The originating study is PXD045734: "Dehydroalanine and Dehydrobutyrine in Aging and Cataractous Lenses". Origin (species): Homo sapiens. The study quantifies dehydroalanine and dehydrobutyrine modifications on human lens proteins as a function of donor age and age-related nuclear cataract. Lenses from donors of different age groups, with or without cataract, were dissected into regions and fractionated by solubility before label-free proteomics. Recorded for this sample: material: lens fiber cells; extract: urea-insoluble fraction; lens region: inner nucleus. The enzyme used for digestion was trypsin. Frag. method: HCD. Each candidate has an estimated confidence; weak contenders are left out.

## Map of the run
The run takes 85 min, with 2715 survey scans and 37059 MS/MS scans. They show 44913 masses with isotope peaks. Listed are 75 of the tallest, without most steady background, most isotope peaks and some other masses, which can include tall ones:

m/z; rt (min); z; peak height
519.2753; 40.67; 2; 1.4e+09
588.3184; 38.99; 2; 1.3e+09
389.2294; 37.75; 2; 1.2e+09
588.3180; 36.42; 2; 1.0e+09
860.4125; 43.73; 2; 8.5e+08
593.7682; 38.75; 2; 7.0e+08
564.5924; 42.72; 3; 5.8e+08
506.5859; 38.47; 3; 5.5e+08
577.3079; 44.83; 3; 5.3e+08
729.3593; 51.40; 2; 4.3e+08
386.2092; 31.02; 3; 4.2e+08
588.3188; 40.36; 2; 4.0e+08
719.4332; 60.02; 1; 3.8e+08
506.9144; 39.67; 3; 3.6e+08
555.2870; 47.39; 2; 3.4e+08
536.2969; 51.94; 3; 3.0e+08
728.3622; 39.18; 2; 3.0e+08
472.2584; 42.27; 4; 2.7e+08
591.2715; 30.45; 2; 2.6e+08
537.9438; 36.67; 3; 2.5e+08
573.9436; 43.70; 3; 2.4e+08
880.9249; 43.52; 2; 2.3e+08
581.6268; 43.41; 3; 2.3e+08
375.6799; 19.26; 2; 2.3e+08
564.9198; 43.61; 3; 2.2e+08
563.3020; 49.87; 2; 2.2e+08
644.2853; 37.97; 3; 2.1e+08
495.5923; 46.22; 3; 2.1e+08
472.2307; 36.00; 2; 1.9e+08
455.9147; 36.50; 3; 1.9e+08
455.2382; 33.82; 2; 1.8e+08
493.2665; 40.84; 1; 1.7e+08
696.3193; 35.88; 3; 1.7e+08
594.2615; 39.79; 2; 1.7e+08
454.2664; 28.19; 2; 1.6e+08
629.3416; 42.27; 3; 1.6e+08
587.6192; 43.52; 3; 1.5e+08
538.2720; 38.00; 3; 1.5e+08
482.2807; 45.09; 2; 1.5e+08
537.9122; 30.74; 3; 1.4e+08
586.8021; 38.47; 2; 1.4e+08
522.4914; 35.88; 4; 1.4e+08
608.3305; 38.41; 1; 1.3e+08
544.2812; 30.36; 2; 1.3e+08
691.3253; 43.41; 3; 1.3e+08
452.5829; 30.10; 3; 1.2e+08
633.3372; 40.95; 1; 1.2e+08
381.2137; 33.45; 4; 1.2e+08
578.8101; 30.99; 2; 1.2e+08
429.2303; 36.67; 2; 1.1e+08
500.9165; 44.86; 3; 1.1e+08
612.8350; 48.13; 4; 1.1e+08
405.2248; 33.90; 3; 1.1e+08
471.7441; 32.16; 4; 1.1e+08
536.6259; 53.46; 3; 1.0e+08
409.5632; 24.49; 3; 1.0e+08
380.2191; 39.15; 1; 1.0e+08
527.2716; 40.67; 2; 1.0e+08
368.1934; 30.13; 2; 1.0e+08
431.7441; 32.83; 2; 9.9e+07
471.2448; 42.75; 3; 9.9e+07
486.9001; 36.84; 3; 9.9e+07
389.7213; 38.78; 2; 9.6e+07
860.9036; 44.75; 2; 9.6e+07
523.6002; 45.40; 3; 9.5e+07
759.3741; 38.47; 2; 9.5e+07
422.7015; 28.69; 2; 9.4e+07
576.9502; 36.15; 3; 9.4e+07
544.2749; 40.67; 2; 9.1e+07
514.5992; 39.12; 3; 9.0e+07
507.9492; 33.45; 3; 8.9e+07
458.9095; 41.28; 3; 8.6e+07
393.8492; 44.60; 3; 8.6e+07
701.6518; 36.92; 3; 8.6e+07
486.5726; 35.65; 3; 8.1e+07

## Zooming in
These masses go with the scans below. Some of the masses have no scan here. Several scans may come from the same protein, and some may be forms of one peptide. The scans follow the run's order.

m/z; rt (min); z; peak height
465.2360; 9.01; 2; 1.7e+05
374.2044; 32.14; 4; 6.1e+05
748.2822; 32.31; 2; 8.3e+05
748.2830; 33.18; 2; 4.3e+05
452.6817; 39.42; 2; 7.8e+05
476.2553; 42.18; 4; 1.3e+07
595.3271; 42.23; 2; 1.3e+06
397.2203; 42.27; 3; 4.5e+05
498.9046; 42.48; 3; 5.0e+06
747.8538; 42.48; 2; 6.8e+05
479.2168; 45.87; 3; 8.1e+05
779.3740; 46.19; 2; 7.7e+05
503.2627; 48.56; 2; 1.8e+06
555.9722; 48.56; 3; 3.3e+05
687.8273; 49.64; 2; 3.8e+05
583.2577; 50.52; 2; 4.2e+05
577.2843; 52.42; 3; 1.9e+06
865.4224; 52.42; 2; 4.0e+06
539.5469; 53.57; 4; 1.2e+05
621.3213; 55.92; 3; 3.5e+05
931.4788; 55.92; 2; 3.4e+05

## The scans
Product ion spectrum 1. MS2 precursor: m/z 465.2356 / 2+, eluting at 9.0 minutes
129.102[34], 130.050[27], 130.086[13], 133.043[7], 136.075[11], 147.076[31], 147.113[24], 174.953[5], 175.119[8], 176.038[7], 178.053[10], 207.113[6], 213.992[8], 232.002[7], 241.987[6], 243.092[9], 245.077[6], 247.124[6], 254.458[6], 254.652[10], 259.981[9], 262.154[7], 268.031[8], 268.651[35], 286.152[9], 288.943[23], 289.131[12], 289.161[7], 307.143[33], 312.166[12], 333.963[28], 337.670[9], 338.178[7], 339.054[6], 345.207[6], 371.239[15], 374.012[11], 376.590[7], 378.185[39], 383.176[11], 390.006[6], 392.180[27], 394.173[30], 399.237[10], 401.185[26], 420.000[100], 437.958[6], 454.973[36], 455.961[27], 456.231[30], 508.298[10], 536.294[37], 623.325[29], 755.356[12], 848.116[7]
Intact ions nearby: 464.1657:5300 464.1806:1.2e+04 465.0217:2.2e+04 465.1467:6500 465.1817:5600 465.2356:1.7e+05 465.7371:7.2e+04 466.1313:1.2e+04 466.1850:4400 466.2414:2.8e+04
Identified fragments: y1 = 147.113, y2 = 307.143, y3 = 394.173, b2 = 286.152, b3 = 399.237, b4 = 536.294, b4^2 = 268.651, b5 = 623.325, b5^2 = 312.166, b6^2 = 392.180, y1-18 = 129.102, y1-17 = 130.086, y2-18 = 289.131, y6-18 = 755.356, b6-18^2 = 383.176, a3 = 371.239, a4 = 508.298, p-18^2 = 456.231, Imm-C(cam) = 133.043
Assignment: REIHSC[+57.0215]K
Confidence in the match: 95%
Runners-up: none
From: Gamma-crystallin S (CRYGS, P22914)

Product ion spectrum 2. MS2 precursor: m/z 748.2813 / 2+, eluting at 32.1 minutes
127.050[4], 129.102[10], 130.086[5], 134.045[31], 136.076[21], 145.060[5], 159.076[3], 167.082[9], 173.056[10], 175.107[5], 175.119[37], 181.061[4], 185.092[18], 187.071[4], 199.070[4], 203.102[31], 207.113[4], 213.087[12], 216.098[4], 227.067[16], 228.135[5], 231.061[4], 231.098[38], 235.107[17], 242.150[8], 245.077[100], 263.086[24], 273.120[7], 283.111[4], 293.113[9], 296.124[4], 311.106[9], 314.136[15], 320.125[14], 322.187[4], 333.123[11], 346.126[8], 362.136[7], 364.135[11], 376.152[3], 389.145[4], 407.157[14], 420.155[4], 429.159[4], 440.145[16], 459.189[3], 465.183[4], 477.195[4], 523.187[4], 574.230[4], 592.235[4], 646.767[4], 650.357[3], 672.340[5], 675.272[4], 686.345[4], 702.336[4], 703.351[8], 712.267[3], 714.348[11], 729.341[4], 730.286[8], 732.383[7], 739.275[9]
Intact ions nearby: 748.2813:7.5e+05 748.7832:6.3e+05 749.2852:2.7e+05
Identified fragments: y1 = 134.045, y2 = 263.086, y3 = 364.135, y4 = 465.183, b2 = 173.056, b3 = 320.125, b4 = 407.157, b6 = 592.235, b7 = 739.275, y2-18 = 245.077, y3-18 = 346.126, b4-18 = 389.145, b6-18 = 574.230, b7-64 = 675.272, a2 = 145.060, int SGQ = 273.120, int GQM[+15.9949] = 333.123, int SGQM[+15.9949] = 420.155, int M[+15.9949]YE = 440.145, Imm-Y = 136.076
Assignment: GDFSGQM[+15.9949]YETTED
Confidence in the match: 99%
Runners-up: none
From: Gamma-crystallin S (CRYGS, P22914)

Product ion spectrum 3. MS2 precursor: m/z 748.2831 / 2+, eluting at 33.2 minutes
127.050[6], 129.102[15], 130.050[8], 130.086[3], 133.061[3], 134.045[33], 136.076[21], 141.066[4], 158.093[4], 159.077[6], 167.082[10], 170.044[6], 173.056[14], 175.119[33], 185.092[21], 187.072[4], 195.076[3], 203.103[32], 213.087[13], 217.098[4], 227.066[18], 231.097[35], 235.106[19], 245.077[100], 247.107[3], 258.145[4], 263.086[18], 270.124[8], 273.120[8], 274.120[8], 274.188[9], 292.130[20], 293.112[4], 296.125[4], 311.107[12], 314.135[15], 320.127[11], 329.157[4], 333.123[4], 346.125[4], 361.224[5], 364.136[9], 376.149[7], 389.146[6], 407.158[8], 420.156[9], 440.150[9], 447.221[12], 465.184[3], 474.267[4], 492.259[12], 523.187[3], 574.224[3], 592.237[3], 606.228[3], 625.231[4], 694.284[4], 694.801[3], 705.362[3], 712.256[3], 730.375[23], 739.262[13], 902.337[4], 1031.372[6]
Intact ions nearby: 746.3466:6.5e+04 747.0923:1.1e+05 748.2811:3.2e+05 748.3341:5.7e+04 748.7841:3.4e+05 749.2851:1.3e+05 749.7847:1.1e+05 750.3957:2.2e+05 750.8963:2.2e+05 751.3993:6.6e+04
The same precursor as scan 2. The peaks in common include scan 2's b2, b3, b4, b6, y1, y2, y3 and y4.
Identified fragments: y1 = 134.045, y2 = 263.086, y3 = 364.136, y4 = 465.184, b2 = 173.056, b3 = 320.127, b4 = 407.158, b6 = 592.237, b8 = 902.337, b9 = 1031.372, y2-18 = 245.077, y3-18 = 346.125, b4-18 = 389.146, b6-18 = 574.224, a3 = 292.130, int SGQ = 273.120, int GQM[+15.9949] = 333.123, int SGQM[+15.9949] = 420.156, int M[+15.9949]YE = 440.150, Imm-Y = 136.076
Assignment: GDFSGQM[+15.9949]YETTED
Confidence in the match: 99%
Runners-up: none
From: Gamma-crystallin S (CRYGS, P22914)

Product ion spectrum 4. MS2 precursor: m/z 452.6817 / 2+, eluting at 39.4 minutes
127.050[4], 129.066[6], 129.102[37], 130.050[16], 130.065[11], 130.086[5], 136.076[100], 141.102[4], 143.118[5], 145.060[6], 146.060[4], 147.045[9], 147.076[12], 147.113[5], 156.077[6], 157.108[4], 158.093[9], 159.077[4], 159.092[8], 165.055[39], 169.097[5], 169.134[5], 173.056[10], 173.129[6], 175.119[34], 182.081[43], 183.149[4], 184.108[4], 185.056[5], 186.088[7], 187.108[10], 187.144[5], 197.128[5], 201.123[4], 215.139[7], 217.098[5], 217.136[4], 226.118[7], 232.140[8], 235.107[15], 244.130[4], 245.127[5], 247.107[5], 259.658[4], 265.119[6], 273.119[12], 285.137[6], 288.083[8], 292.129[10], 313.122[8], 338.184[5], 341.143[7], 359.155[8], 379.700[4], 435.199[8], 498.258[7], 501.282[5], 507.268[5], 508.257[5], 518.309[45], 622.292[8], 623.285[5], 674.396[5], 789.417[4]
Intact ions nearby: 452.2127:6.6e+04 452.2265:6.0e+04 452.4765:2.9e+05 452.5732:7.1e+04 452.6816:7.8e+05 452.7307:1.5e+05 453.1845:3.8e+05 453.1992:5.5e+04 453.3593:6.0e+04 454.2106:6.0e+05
Identified fragments: y1 = 182.081, y2 = 313.122, b2 = 173.056, a2 = 145.060, a3 = 292.129, int SGQ = 273.119, Imm-Y = 136.076
Assignment: GDFSGQMY
Confidence in the match: 35%
Runners-up: something else - 65%
From: Gamma-crystallin S (CRYGS, P22914), if the peptide is right

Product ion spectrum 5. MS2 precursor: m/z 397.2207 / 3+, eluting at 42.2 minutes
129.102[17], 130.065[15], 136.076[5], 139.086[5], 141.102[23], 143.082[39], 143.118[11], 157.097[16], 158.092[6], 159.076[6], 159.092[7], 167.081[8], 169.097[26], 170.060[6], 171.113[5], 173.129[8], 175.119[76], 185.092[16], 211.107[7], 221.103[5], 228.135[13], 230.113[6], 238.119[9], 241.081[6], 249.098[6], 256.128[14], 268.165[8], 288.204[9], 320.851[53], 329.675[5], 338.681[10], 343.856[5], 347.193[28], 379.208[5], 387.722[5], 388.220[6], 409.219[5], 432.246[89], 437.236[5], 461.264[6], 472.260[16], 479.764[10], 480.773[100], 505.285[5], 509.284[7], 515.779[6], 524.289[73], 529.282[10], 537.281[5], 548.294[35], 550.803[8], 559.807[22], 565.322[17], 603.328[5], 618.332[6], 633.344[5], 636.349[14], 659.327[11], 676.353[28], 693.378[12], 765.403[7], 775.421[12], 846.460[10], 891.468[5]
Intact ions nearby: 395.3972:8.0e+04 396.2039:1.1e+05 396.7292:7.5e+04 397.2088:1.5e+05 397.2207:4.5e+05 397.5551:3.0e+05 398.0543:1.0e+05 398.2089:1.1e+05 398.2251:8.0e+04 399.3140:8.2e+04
Identified fragments: y1 = 175.119, y4 = 565.322, y5 = 693.378, y5^2 = 347.193, y7^2 = 432.246, y8^2 = 480.773, y8^3 = 320.851, y9^2 = 524.289, y10^2 = 559.807, b2 = 143.082, b3 = 230.113, y1-17 = 158.092, y3-17 = 461.264, y4-17 = 548.294, y5-17 = 676.353, y5-17^2 = 338.681, y6-17 = 775.421, y6-18^2 = 387.722, y7-17 = 846.460, y8-17^2 = 472.260, y9-17^2 = 515.779, y10-18^2 = 550.803, int PA-28 = 141.102, int AV-28 = 143.118, int SP-28 = 157.097, int AS = 159.076, int SP-18 = 167.081, int PA = 169.097, int AV = 171.113, int SP = 185.092, int VQ = 228.135, int ASP-18 = 238.119, int ASP = 256.128, int PAV = 268.165
Assignment: AASPAVQSFRR
Confidence in the match: 99%
Runners-up: none
From: Gamma-crystallin S (CRYGS, P22914)

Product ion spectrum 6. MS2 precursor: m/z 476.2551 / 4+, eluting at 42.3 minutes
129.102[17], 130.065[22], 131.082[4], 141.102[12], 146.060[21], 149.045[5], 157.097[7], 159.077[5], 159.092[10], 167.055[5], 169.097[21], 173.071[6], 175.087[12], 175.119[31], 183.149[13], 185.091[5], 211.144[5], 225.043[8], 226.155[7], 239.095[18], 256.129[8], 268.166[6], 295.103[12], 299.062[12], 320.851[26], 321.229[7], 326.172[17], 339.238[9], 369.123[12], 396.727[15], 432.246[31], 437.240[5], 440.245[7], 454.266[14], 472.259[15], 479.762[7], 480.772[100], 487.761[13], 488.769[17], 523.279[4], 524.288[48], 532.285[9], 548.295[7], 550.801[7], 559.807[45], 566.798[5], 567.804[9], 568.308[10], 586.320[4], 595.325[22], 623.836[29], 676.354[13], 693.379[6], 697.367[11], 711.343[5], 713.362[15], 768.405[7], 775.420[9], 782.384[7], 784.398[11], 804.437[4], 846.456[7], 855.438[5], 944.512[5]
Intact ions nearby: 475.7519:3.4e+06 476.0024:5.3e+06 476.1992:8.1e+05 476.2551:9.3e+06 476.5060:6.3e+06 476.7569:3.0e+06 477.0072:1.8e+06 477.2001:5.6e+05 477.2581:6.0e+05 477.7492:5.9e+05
Against scan 5, the neutral mass is about 712.35 Da heavier. Recurring here: that scan's y1, y5, y7^2, y8^2, y8^3, y9^2 and y10^2. Shifted by that mass: that scan's b2 to 855.438 (b8 here).
Identified fragments: y1 = 175.119, y5 = 693.379, y6^2 = 396.727, y7^2 = 432.246, y8^2 = 480.772, y8^3 = 320.851, y9^2 = 524.288, y10^2 = 559.807, y11^2 = 595.325, y12^2 = 623.836, y14^2 = 782.384, b2 = 226.155, b3 = 339.238, b4 = 454.266, b6 = 713.362, b7 = 784.398, b8 = 855.438, y4-17 = 548.295, y5-17 = 676.354, y6-17 = 775.420, y7-17 = 846.456, y8-17^2 = 472.259, y10-18^2 = 550.801, y11-18^2 = 586.320, b3-18 = 321.229, b4-17 = 437.240, int AS-28 = 131.082, int PA-28 = 141.102, int SP-28 = 157.097, int AS = 159.077, int PA = 169.097, int PI-28 = 183.149, int SP = 185.091, int PI = 211.144, int ASP = 256.129, int PAV = 268.166, int PID = 326.172, Imm-W = 159.092
Assignment: KPIDW[+15.9949]GAASPAVQSFRR
Confidence in the match: 75%
Runners-up: something else - 25%
From: Gamma-crystallin S (CRYGS, P22914), if the peptide is right

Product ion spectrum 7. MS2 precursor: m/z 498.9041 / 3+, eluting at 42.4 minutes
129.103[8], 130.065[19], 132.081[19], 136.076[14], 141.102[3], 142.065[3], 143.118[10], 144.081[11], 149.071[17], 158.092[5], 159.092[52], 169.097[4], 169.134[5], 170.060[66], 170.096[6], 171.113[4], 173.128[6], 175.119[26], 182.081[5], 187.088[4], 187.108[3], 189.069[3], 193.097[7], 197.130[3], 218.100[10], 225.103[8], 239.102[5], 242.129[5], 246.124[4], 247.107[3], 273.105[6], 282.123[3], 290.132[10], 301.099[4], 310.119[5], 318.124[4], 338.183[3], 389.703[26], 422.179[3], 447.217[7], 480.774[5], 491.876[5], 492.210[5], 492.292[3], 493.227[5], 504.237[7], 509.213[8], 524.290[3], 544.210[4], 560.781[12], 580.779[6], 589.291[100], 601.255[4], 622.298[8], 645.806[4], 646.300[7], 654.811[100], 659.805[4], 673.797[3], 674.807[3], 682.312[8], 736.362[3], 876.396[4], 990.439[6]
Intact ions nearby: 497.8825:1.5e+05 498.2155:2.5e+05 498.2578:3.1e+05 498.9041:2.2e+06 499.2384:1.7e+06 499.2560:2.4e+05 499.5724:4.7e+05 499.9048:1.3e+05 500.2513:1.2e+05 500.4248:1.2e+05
Identified fragments: y1 = 175.119, y3 = 422.179, y4 = 509.213, y5 = 622.298, y6^2 = 389.703, y7^2 = 447.217, y8^2 = 504.237, y9^2 = 560.781, y10^2 = 589.291, y11^2 = 654.811, b2 = 318.124, b10^2 = 580.779, y1-17 = 158.092, y7-17 = 876.396, y8-17 = 990.439, y11-18^2 = 645.806, y11-17^2 = 646.300, a2 = 290.132, p-17^3 = 493.227, int GL-28 = 143.118, int GL = 171.113, int MG = 189.069, Imm-W = 159.092
Assignment: WMGLNDRLSSC[+57.0215]R
Confidence in the match: 99%
Runners-up: none
From: Gamma-crystallin S (CRYGS, P22914)

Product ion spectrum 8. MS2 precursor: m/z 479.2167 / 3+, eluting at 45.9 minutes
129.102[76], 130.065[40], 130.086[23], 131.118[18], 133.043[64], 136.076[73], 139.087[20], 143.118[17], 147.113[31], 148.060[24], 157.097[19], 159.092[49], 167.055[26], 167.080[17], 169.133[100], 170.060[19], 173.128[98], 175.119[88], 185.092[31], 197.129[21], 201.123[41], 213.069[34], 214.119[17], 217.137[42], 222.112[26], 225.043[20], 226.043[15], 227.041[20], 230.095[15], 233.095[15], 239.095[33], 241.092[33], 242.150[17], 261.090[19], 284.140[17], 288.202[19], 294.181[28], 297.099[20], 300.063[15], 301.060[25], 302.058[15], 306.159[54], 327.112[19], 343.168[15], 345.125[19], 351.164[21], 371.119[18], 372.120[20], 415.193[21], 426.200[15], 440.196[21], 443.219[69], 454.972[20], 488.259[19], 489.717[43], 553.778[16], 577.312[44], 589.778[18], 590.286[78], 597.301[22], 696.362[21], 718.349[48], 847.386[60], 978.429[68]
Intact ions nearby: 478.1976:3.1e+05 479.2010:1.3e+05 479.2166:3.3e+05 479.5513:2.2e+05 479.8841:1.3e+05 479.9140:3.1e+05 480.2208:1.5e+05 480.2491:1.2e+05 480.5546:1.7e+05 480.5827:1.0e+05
Identified fragments: y1 = 175.119, y2 = 306.159, y3 = 443.219, y3^2 = 222.112, y4 = 590.286, y5 = 718.349, y6 = 847.386, y7 = 978.429, y7^2 = 489.717, y9^2 = 589.778, b3 = 345.125, y5-17^2 = 351.164, y6-18^2 = 415.193, b3-18 = 327.112, b4-18 = 440.196, a1 = 133.043, a2 = 230.095
Assignment: C[+57.0215]PSIMEQFHMR
Confidence in the match: 99%
Runners-up: none
From: Gamma-crystallin S (CRYGS, P22914)

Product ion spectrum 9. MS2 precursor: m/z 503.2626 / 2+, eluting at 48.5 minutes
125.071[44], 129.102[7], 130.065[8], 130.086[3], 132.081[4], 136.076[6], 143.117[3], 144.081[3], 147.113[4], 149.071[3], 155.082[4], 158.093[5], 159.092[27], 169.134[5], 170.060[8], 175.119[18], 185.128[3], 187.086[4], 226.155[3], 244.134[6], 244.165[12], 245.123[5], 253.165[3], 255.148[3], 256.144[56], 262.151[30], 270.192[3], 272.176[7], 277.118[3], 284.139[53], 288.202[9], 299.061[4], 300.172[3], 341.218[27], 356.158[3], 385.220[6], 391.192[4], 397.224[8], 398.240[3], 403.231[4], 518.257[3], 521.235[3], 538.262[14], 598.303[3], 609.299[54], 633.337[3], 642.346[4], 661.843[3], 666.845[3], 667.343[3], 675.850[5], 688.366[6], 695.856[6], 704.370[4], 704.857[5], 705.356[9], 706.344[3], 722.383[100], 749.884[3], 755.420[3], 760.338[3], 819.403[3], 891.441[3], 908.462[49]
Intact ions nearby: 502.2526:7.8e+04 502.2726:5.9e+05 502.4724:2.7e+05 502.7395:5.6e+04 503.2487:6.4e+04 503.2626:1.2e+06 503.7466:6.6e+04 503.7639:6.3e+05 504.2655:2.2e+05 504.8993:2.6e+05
Identified fragments: y1 = 175.119, y2 = 262.151, y3 = 391.192, y4 = 538.262, y5 = 609.299, y6 = 722.383, y7 = 908.462, b2 = 284.139, b3 = 397.224, y1-17 = 158.093, y2-17 = 245.123, y4-17 = 521.235, y6-18 = 704.370, y6-17 = 705.356, y7-17 = 891.441, a2 = 256.144, int LA = 185.128, int WL-28 = 272.176, int FE = 277.118, int WL = 300.172, Imm-W = 159.092
Assignment: PWLAFESR
Confidence in the match: 99%
Runners-up: none
From: Beta-crystallin B3 (CRYBB3, P26998)

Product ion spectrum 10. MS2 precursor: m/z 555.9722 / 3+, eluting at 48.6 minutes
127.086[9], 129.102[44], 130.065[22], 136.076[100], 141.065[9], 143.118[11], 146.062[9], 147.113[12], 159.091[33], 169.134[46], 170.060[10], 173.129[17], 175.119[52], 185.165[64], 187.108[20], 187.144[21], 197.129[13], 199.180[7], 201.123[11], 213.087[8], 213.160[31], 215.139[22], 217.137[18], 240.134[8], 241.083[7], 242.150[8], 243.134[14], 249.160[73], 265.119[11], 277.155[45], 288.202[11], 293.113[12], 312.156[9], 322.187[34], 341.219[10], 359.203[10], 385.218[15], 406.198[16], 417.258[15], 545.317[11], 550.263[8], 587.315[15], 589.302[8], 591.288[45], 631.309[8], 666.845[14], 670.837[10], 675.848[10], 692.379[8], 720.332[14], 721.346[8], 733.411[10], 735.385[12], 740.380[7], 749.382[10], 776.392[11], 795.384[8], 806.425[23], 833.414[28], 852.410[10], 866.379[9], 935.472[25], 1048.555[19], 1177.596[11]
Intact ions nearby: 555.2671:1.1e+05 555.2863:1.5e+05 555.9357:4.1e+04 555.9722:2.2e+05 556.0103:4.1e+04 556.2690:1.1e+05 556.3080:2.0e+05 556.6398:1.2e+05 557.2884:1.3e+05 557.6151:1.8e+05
Identified fragments: y1 = 175.119, y3 = 417.258, y4 = 545.317, y5 = 692.379, y6 = 806.425, y7 = 935.472, y8 = 1048.555, y9 = 1177.596, y9^2 = 589.302, y10^2 = 670.837, b2 = 213.160, a2 = 185.165, int LYE = 406.198, Imm-Y = 136.076
Assignment: VILYELENFQGK[+57.0215]R
Confidence in the match: 75%
Runners-up: something else - 25%
From: Beta-crystallin B3 (CRYBB3, P26998), if the peptide is right

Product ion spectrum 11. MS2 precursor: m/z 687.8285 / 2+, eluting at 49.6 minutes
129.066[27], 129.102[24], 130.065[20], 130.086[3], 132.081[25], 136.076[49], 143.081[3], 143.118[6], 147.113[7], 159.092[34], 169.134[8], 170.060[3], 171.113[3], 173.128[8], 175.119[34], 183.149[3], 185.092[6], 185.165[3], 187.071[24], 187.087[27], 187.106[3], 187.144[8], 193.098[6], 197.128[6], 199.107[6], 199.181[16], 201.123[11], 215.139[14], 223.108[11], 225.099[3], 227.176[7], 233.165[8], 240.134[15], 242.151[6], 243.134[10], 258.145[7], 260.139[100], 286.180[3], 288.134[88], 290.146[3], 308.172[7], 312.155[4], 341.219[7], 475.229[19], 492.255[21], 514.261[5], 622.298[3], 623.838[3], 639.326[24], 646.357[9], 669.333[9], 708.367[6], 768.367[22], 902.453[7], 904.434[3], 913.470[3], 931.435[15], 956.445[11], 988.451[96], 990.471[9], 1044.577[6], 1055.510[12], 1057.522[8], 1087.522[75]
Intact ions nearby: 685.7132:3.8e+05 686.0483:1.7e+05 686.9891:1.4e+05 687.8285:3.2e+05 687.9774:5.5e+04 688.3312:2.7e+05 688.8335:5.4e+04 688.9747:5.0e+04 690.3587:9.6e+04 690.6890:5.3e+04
Identified fragments: y1 = 175.119, y4 = 492.255, y5 = 639.326, y6 = 768.367, y7 = 931.435, y8 = 988.451, y9 = 1087.522, b2 = 288.134, y4-17 = 475.229, y5-17 = 622.298, a2 = 260.139, Imm-Y = 136.076, Imm-W = 159.092
Assignment: TWVGYEFPGYR
Confidence in the match: 99%
Runners-up: none
From: Beta-crystallin B3 (CRYBB3, P26998)

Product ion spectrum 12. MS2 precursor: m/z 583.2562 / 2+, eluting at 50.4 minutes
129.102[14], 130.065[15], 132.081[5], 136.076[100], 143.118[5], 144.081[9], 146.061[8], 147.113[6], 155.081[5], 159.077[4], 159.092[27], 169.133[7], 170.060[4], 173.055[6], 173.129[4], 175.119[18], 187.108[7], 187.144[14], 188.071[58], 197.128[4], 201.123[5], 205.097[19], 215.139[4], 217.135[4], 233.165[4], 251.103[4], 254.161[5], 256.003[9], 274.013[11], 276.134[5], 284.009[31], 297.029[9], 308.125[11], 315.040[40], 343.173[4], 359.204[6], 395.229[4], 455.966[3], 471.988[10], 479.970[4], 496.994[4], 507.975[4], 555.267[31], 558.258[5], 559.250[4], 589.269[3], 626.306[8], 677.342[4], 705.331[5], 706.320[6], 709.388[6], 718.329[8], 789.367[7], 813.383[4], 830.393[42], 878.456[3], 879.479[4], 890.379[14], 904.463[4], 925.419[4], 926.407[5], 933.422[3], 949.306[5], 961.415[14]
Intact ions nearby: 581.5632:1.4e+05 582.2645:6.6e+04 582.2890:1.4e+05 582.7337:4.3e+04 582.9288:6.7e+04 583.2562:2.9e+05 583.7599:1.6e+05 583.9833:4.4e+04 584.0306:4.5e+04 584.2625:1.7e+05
Identified fragments: y1 = 205.097, y2 = 276.134, y6 = 830.393, b2 = 173.055, b5 = 589.269, b7 = 890.379, b8 = 961.415, a3 = 308.125, a8 = 933.422, int PRWD = 555.267, int PRWDA = 626.306, Imm-Y = 136.076, Imm-W = 159.092
Assignment: GDYPRWDAW
Confidence in the match: 98%
Runners-up: none
From: Beta-crystallin B3 (CRYBB3, P26998)

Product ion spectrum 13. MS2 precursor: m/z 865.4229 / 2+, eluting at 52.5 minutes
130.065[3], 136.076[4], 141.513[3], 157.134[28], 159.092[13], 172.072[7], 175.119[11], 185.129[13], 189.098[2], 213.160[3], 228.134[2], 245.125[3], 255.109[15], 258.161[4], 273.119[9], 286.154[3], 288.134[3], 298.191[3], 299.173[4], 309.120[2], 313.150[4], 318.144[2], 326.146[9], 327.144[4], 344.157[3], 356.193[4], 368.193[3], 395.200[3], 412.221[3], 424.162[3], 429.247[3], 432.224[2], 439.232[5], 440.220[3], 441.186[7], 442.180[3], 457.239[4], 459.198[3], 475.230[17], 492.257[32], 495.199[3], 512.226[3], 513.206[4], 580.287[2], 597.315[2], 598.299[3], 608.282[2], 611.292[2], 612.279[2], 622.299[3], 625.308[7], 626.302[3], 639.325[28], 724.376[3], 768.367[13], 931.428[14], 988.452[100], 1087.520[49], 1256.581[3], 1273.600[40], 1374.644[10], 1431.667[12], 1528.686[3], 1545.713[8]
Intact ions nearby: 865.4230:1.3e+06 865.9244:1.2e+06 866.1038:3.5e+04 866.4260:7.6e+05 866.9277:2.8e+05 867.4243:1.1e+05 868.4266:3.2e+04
Relative to scan 11, the neutral mass is about 355.19 Da heavier. Shared peaks include that scan's y1, y4, y5, y6, y7, y8 and y9.
Identified fragments: y1 = 175.119, y3 = 395.200, y4 = 492.257, y5 = 639.325, y6 = 768.367, y7 = 931.428, y8 = 988.452, y9 = 1087.520, y10 = 1273.600, y11 = 1374.644, y12 = 1431.667, y13 = 1545.713, b2 = 185.129, b3 = 299.173, b4 = 356.193, b5 = 457.239, y4-17 = 475.230, y5-17 = 622.299, y10-17 = 1256.581, y13-17 = 1528.686, b5-18 = 439.232, b6-18 = 625.308, b7-18 = 724.376, a2 = 157.134, a5 = 429.247, int NG = 172.072, int IN = 228.134, int NGT-18 = 255.109, int WV-28 = 258.161, int NGT = 273.119, int WV = 286.154, int TW = 288.134, int PGY = 318.144, int NGTW = 459.198, Imm-Y = 136.076, Imm-W = 159.092
Assignment: AINGTWVGYEFPGYR
Confidence in the match: 99%
Runners-up: none
From: Beta-crystallin B3 (CRYBB3, P26998)

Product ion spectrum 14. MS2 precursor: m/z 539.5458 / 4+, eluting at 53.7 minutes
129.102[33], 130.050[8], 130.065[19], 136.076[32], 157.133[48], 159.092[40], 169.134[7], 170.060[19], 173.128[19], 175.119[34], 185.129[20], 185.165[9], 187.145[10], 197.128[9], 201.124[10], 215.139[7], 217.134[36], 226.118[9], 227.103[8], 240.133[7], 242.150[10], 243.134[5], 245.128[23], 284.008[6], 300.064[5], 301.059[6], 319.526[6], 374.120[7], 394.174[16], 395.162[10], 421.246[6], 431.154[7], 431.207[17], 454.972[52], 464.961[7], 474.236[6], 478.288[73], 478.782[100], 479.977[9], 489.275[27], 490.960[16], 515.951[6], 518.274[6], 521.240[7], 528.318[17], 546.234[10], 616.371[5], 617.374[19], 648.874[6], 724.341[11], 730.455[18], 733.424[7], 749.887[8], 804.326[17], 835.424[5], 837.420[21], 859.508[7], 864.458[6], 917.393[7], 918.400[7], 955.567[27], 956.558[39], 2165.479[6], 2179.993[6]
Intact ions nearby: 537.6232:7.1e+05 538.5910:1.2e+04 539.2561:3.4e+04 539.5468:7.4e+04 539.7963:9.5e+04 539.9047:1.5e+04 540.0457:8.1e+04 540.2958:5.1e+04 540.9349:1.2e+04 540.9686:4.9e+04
Identified fragments: y1 = 175.119, y4 = 489.275, y5 = 617.374, y6 = 730.455, y7 = 859.508, y8 = 956.558, y8^2 = 478.782, y8^3 = 319.526, y9^2 = 528.318, b2 = 185.129, y7-18^2 = 421.246, a2 = 157.133, int PFW = 431.207, Imm-W = 159.092
Assignment: ALPFWNEEIVPQ[+0.9840]IKEGKR
Confidence in the match: 90%
Runners-up: none
From: Phosphoglycerate mutase 1 (PGAM1, P18669) (or a close relative)

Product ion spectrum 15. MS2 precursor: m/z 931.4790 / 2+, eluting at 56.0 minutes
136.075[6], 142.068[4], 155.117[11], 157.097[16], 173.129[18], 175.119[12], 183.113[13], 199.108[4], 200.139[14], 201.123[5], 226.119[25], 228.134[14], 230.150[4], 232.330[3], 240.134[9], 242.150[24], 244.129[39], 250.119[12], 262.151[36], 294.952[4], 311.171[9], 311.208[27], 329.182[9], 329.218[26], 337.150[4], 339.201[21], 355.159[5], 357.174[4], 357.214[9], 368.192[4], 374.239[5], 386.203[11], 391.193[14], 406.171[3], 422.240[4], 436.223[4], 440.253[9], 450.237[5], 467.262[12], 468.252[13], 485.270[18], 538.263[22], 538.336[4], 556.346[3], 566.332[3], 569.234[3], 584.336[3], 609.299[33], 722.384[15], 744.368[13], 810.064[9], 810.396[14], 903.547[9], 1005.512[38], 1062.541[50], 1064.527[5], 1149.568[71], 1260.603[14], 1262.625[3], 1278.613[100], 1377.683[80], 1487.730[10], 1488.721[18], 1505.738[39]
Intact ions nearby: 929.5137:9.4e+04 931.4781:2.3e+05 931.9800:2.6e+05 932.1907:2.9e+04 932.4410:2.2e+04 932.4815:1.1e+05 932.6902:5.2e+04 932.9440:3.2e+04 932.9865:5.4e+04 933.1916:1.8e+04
Relative to scan 9, this peptide measures about 856.43 Da heavier. Shared peaks include that scan's y1, y2, y3, y4, y5 and y6.
Identified fragments: y1 = 175.119, y2 = 262.151, y3 = 391.193, y4 = 538.263, y5 = 609.299, y6 = 722.384, y8 = 1005.512, y9 = 1062.541, y10 = 1149.568, y11 = 1278.613, y12 = 1377.683, y13 = 1505.738, b2 = 157.097, b3 = 244.129, b4 = 357.214, b5 = 485.270, b6 = 584.336, y11-18 = 1260.603, y13-18 = 1487.730, y13-17 = 1488.721, y13-18^2 = 744.368, b3-18 = 226.119, b4-18 = 339.201, b5-18 = 467.262, b6-18 = 566.332, a4 = 329.218, a6 = 556.346, int SI-28 = 173.129, int SI-18 = 183.113, int QV-28 = 200.139, int SI = 201.123, int QV = 228.134, int IQ = 242.150, int SIQ-18 = 311.171, int SIQ = 329.182, int QVE = 357.174, int GSIQ = 386.203
Assignment: VGSIQVESGPWLAFESR
Confidence in the match: 99%
Runners-up: none
From: Beta-crystallin B3 (CRYBB3, P26998)

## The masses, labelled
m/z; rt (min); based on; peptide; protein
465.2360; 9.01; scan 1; REIHSC[+57.0215]K; CRYGS
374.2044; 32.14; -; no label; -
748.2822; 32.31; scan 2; GDFSGQM[+15.9949]YETTED; CRYGS
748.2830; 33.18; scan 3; GDFSGQM[+15.9949]YETTED; CRYGS
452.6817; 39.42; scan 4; GDFSGQMY (only a guess); CRYGS, if the peptide is right
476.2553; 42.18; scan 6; KPIDW[+15.9949]GAASPAVQSFRR (uncertain); CRYGS, if the peptide is right
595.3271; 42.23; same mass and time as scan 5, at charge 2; AASPAVQSFRR; CRYGS
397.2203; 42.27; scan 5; AASPAVQSFRR; CRYGS
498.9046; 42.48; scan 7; WMGLNDRLSSC[+57.0215]R; CRYGS
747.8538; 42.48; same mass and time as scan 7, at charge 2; WMGLNDRLSSC[+57.0215]R; CRYGS
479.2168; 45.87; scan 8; C[+57.0215]PSIMEQFHMR; CRYGS
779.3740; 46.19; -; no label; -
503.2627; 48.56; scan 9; PWLAFESR; CRYBB3
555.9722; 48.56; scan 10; VILYELENFQGK[+57.0215]R (uncertain); CRYBB3, if the peptide is right
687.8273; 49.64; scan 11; TWVGYEFPGYR; CRYBB3
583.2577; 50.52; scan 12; GDYPRWDAW; CRYBB3
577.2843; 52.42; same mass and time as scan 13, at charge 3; AINGTWVGYEFPGYR; CRYBB3
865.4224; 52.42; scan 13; AINGTWVGYEFPGYR; CRYBB3
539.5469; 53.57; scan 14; ALPFWNEEIVPQ[+0.9840]IKEGKR; PGAM1 (or a close relative)
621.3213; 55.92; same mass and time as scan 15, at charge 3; VGSIQVESGPWLAFESR; CRYBB3
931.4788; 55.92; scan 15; VGSIQVESGPWLAFESR; CRYBB3

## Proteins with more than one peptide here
- Scans 1, 2, 3, 5, 7 and 8: 5 peptides of Gamma-crystallin S (CRYGS, P22914). These scans cover residues 73-84, 102-131 and 165-175 of its 178 residues. Scans 4 and 6 may belong here too.
- Scans 9, 11, 12, 13 and 15: 5 peptides of Beta-crystallin B3 (CRYBB3, P26998). These scans cover residues 56-72, 84-92 and 153-167 of its 211 residues. Scan 10 may belong here too.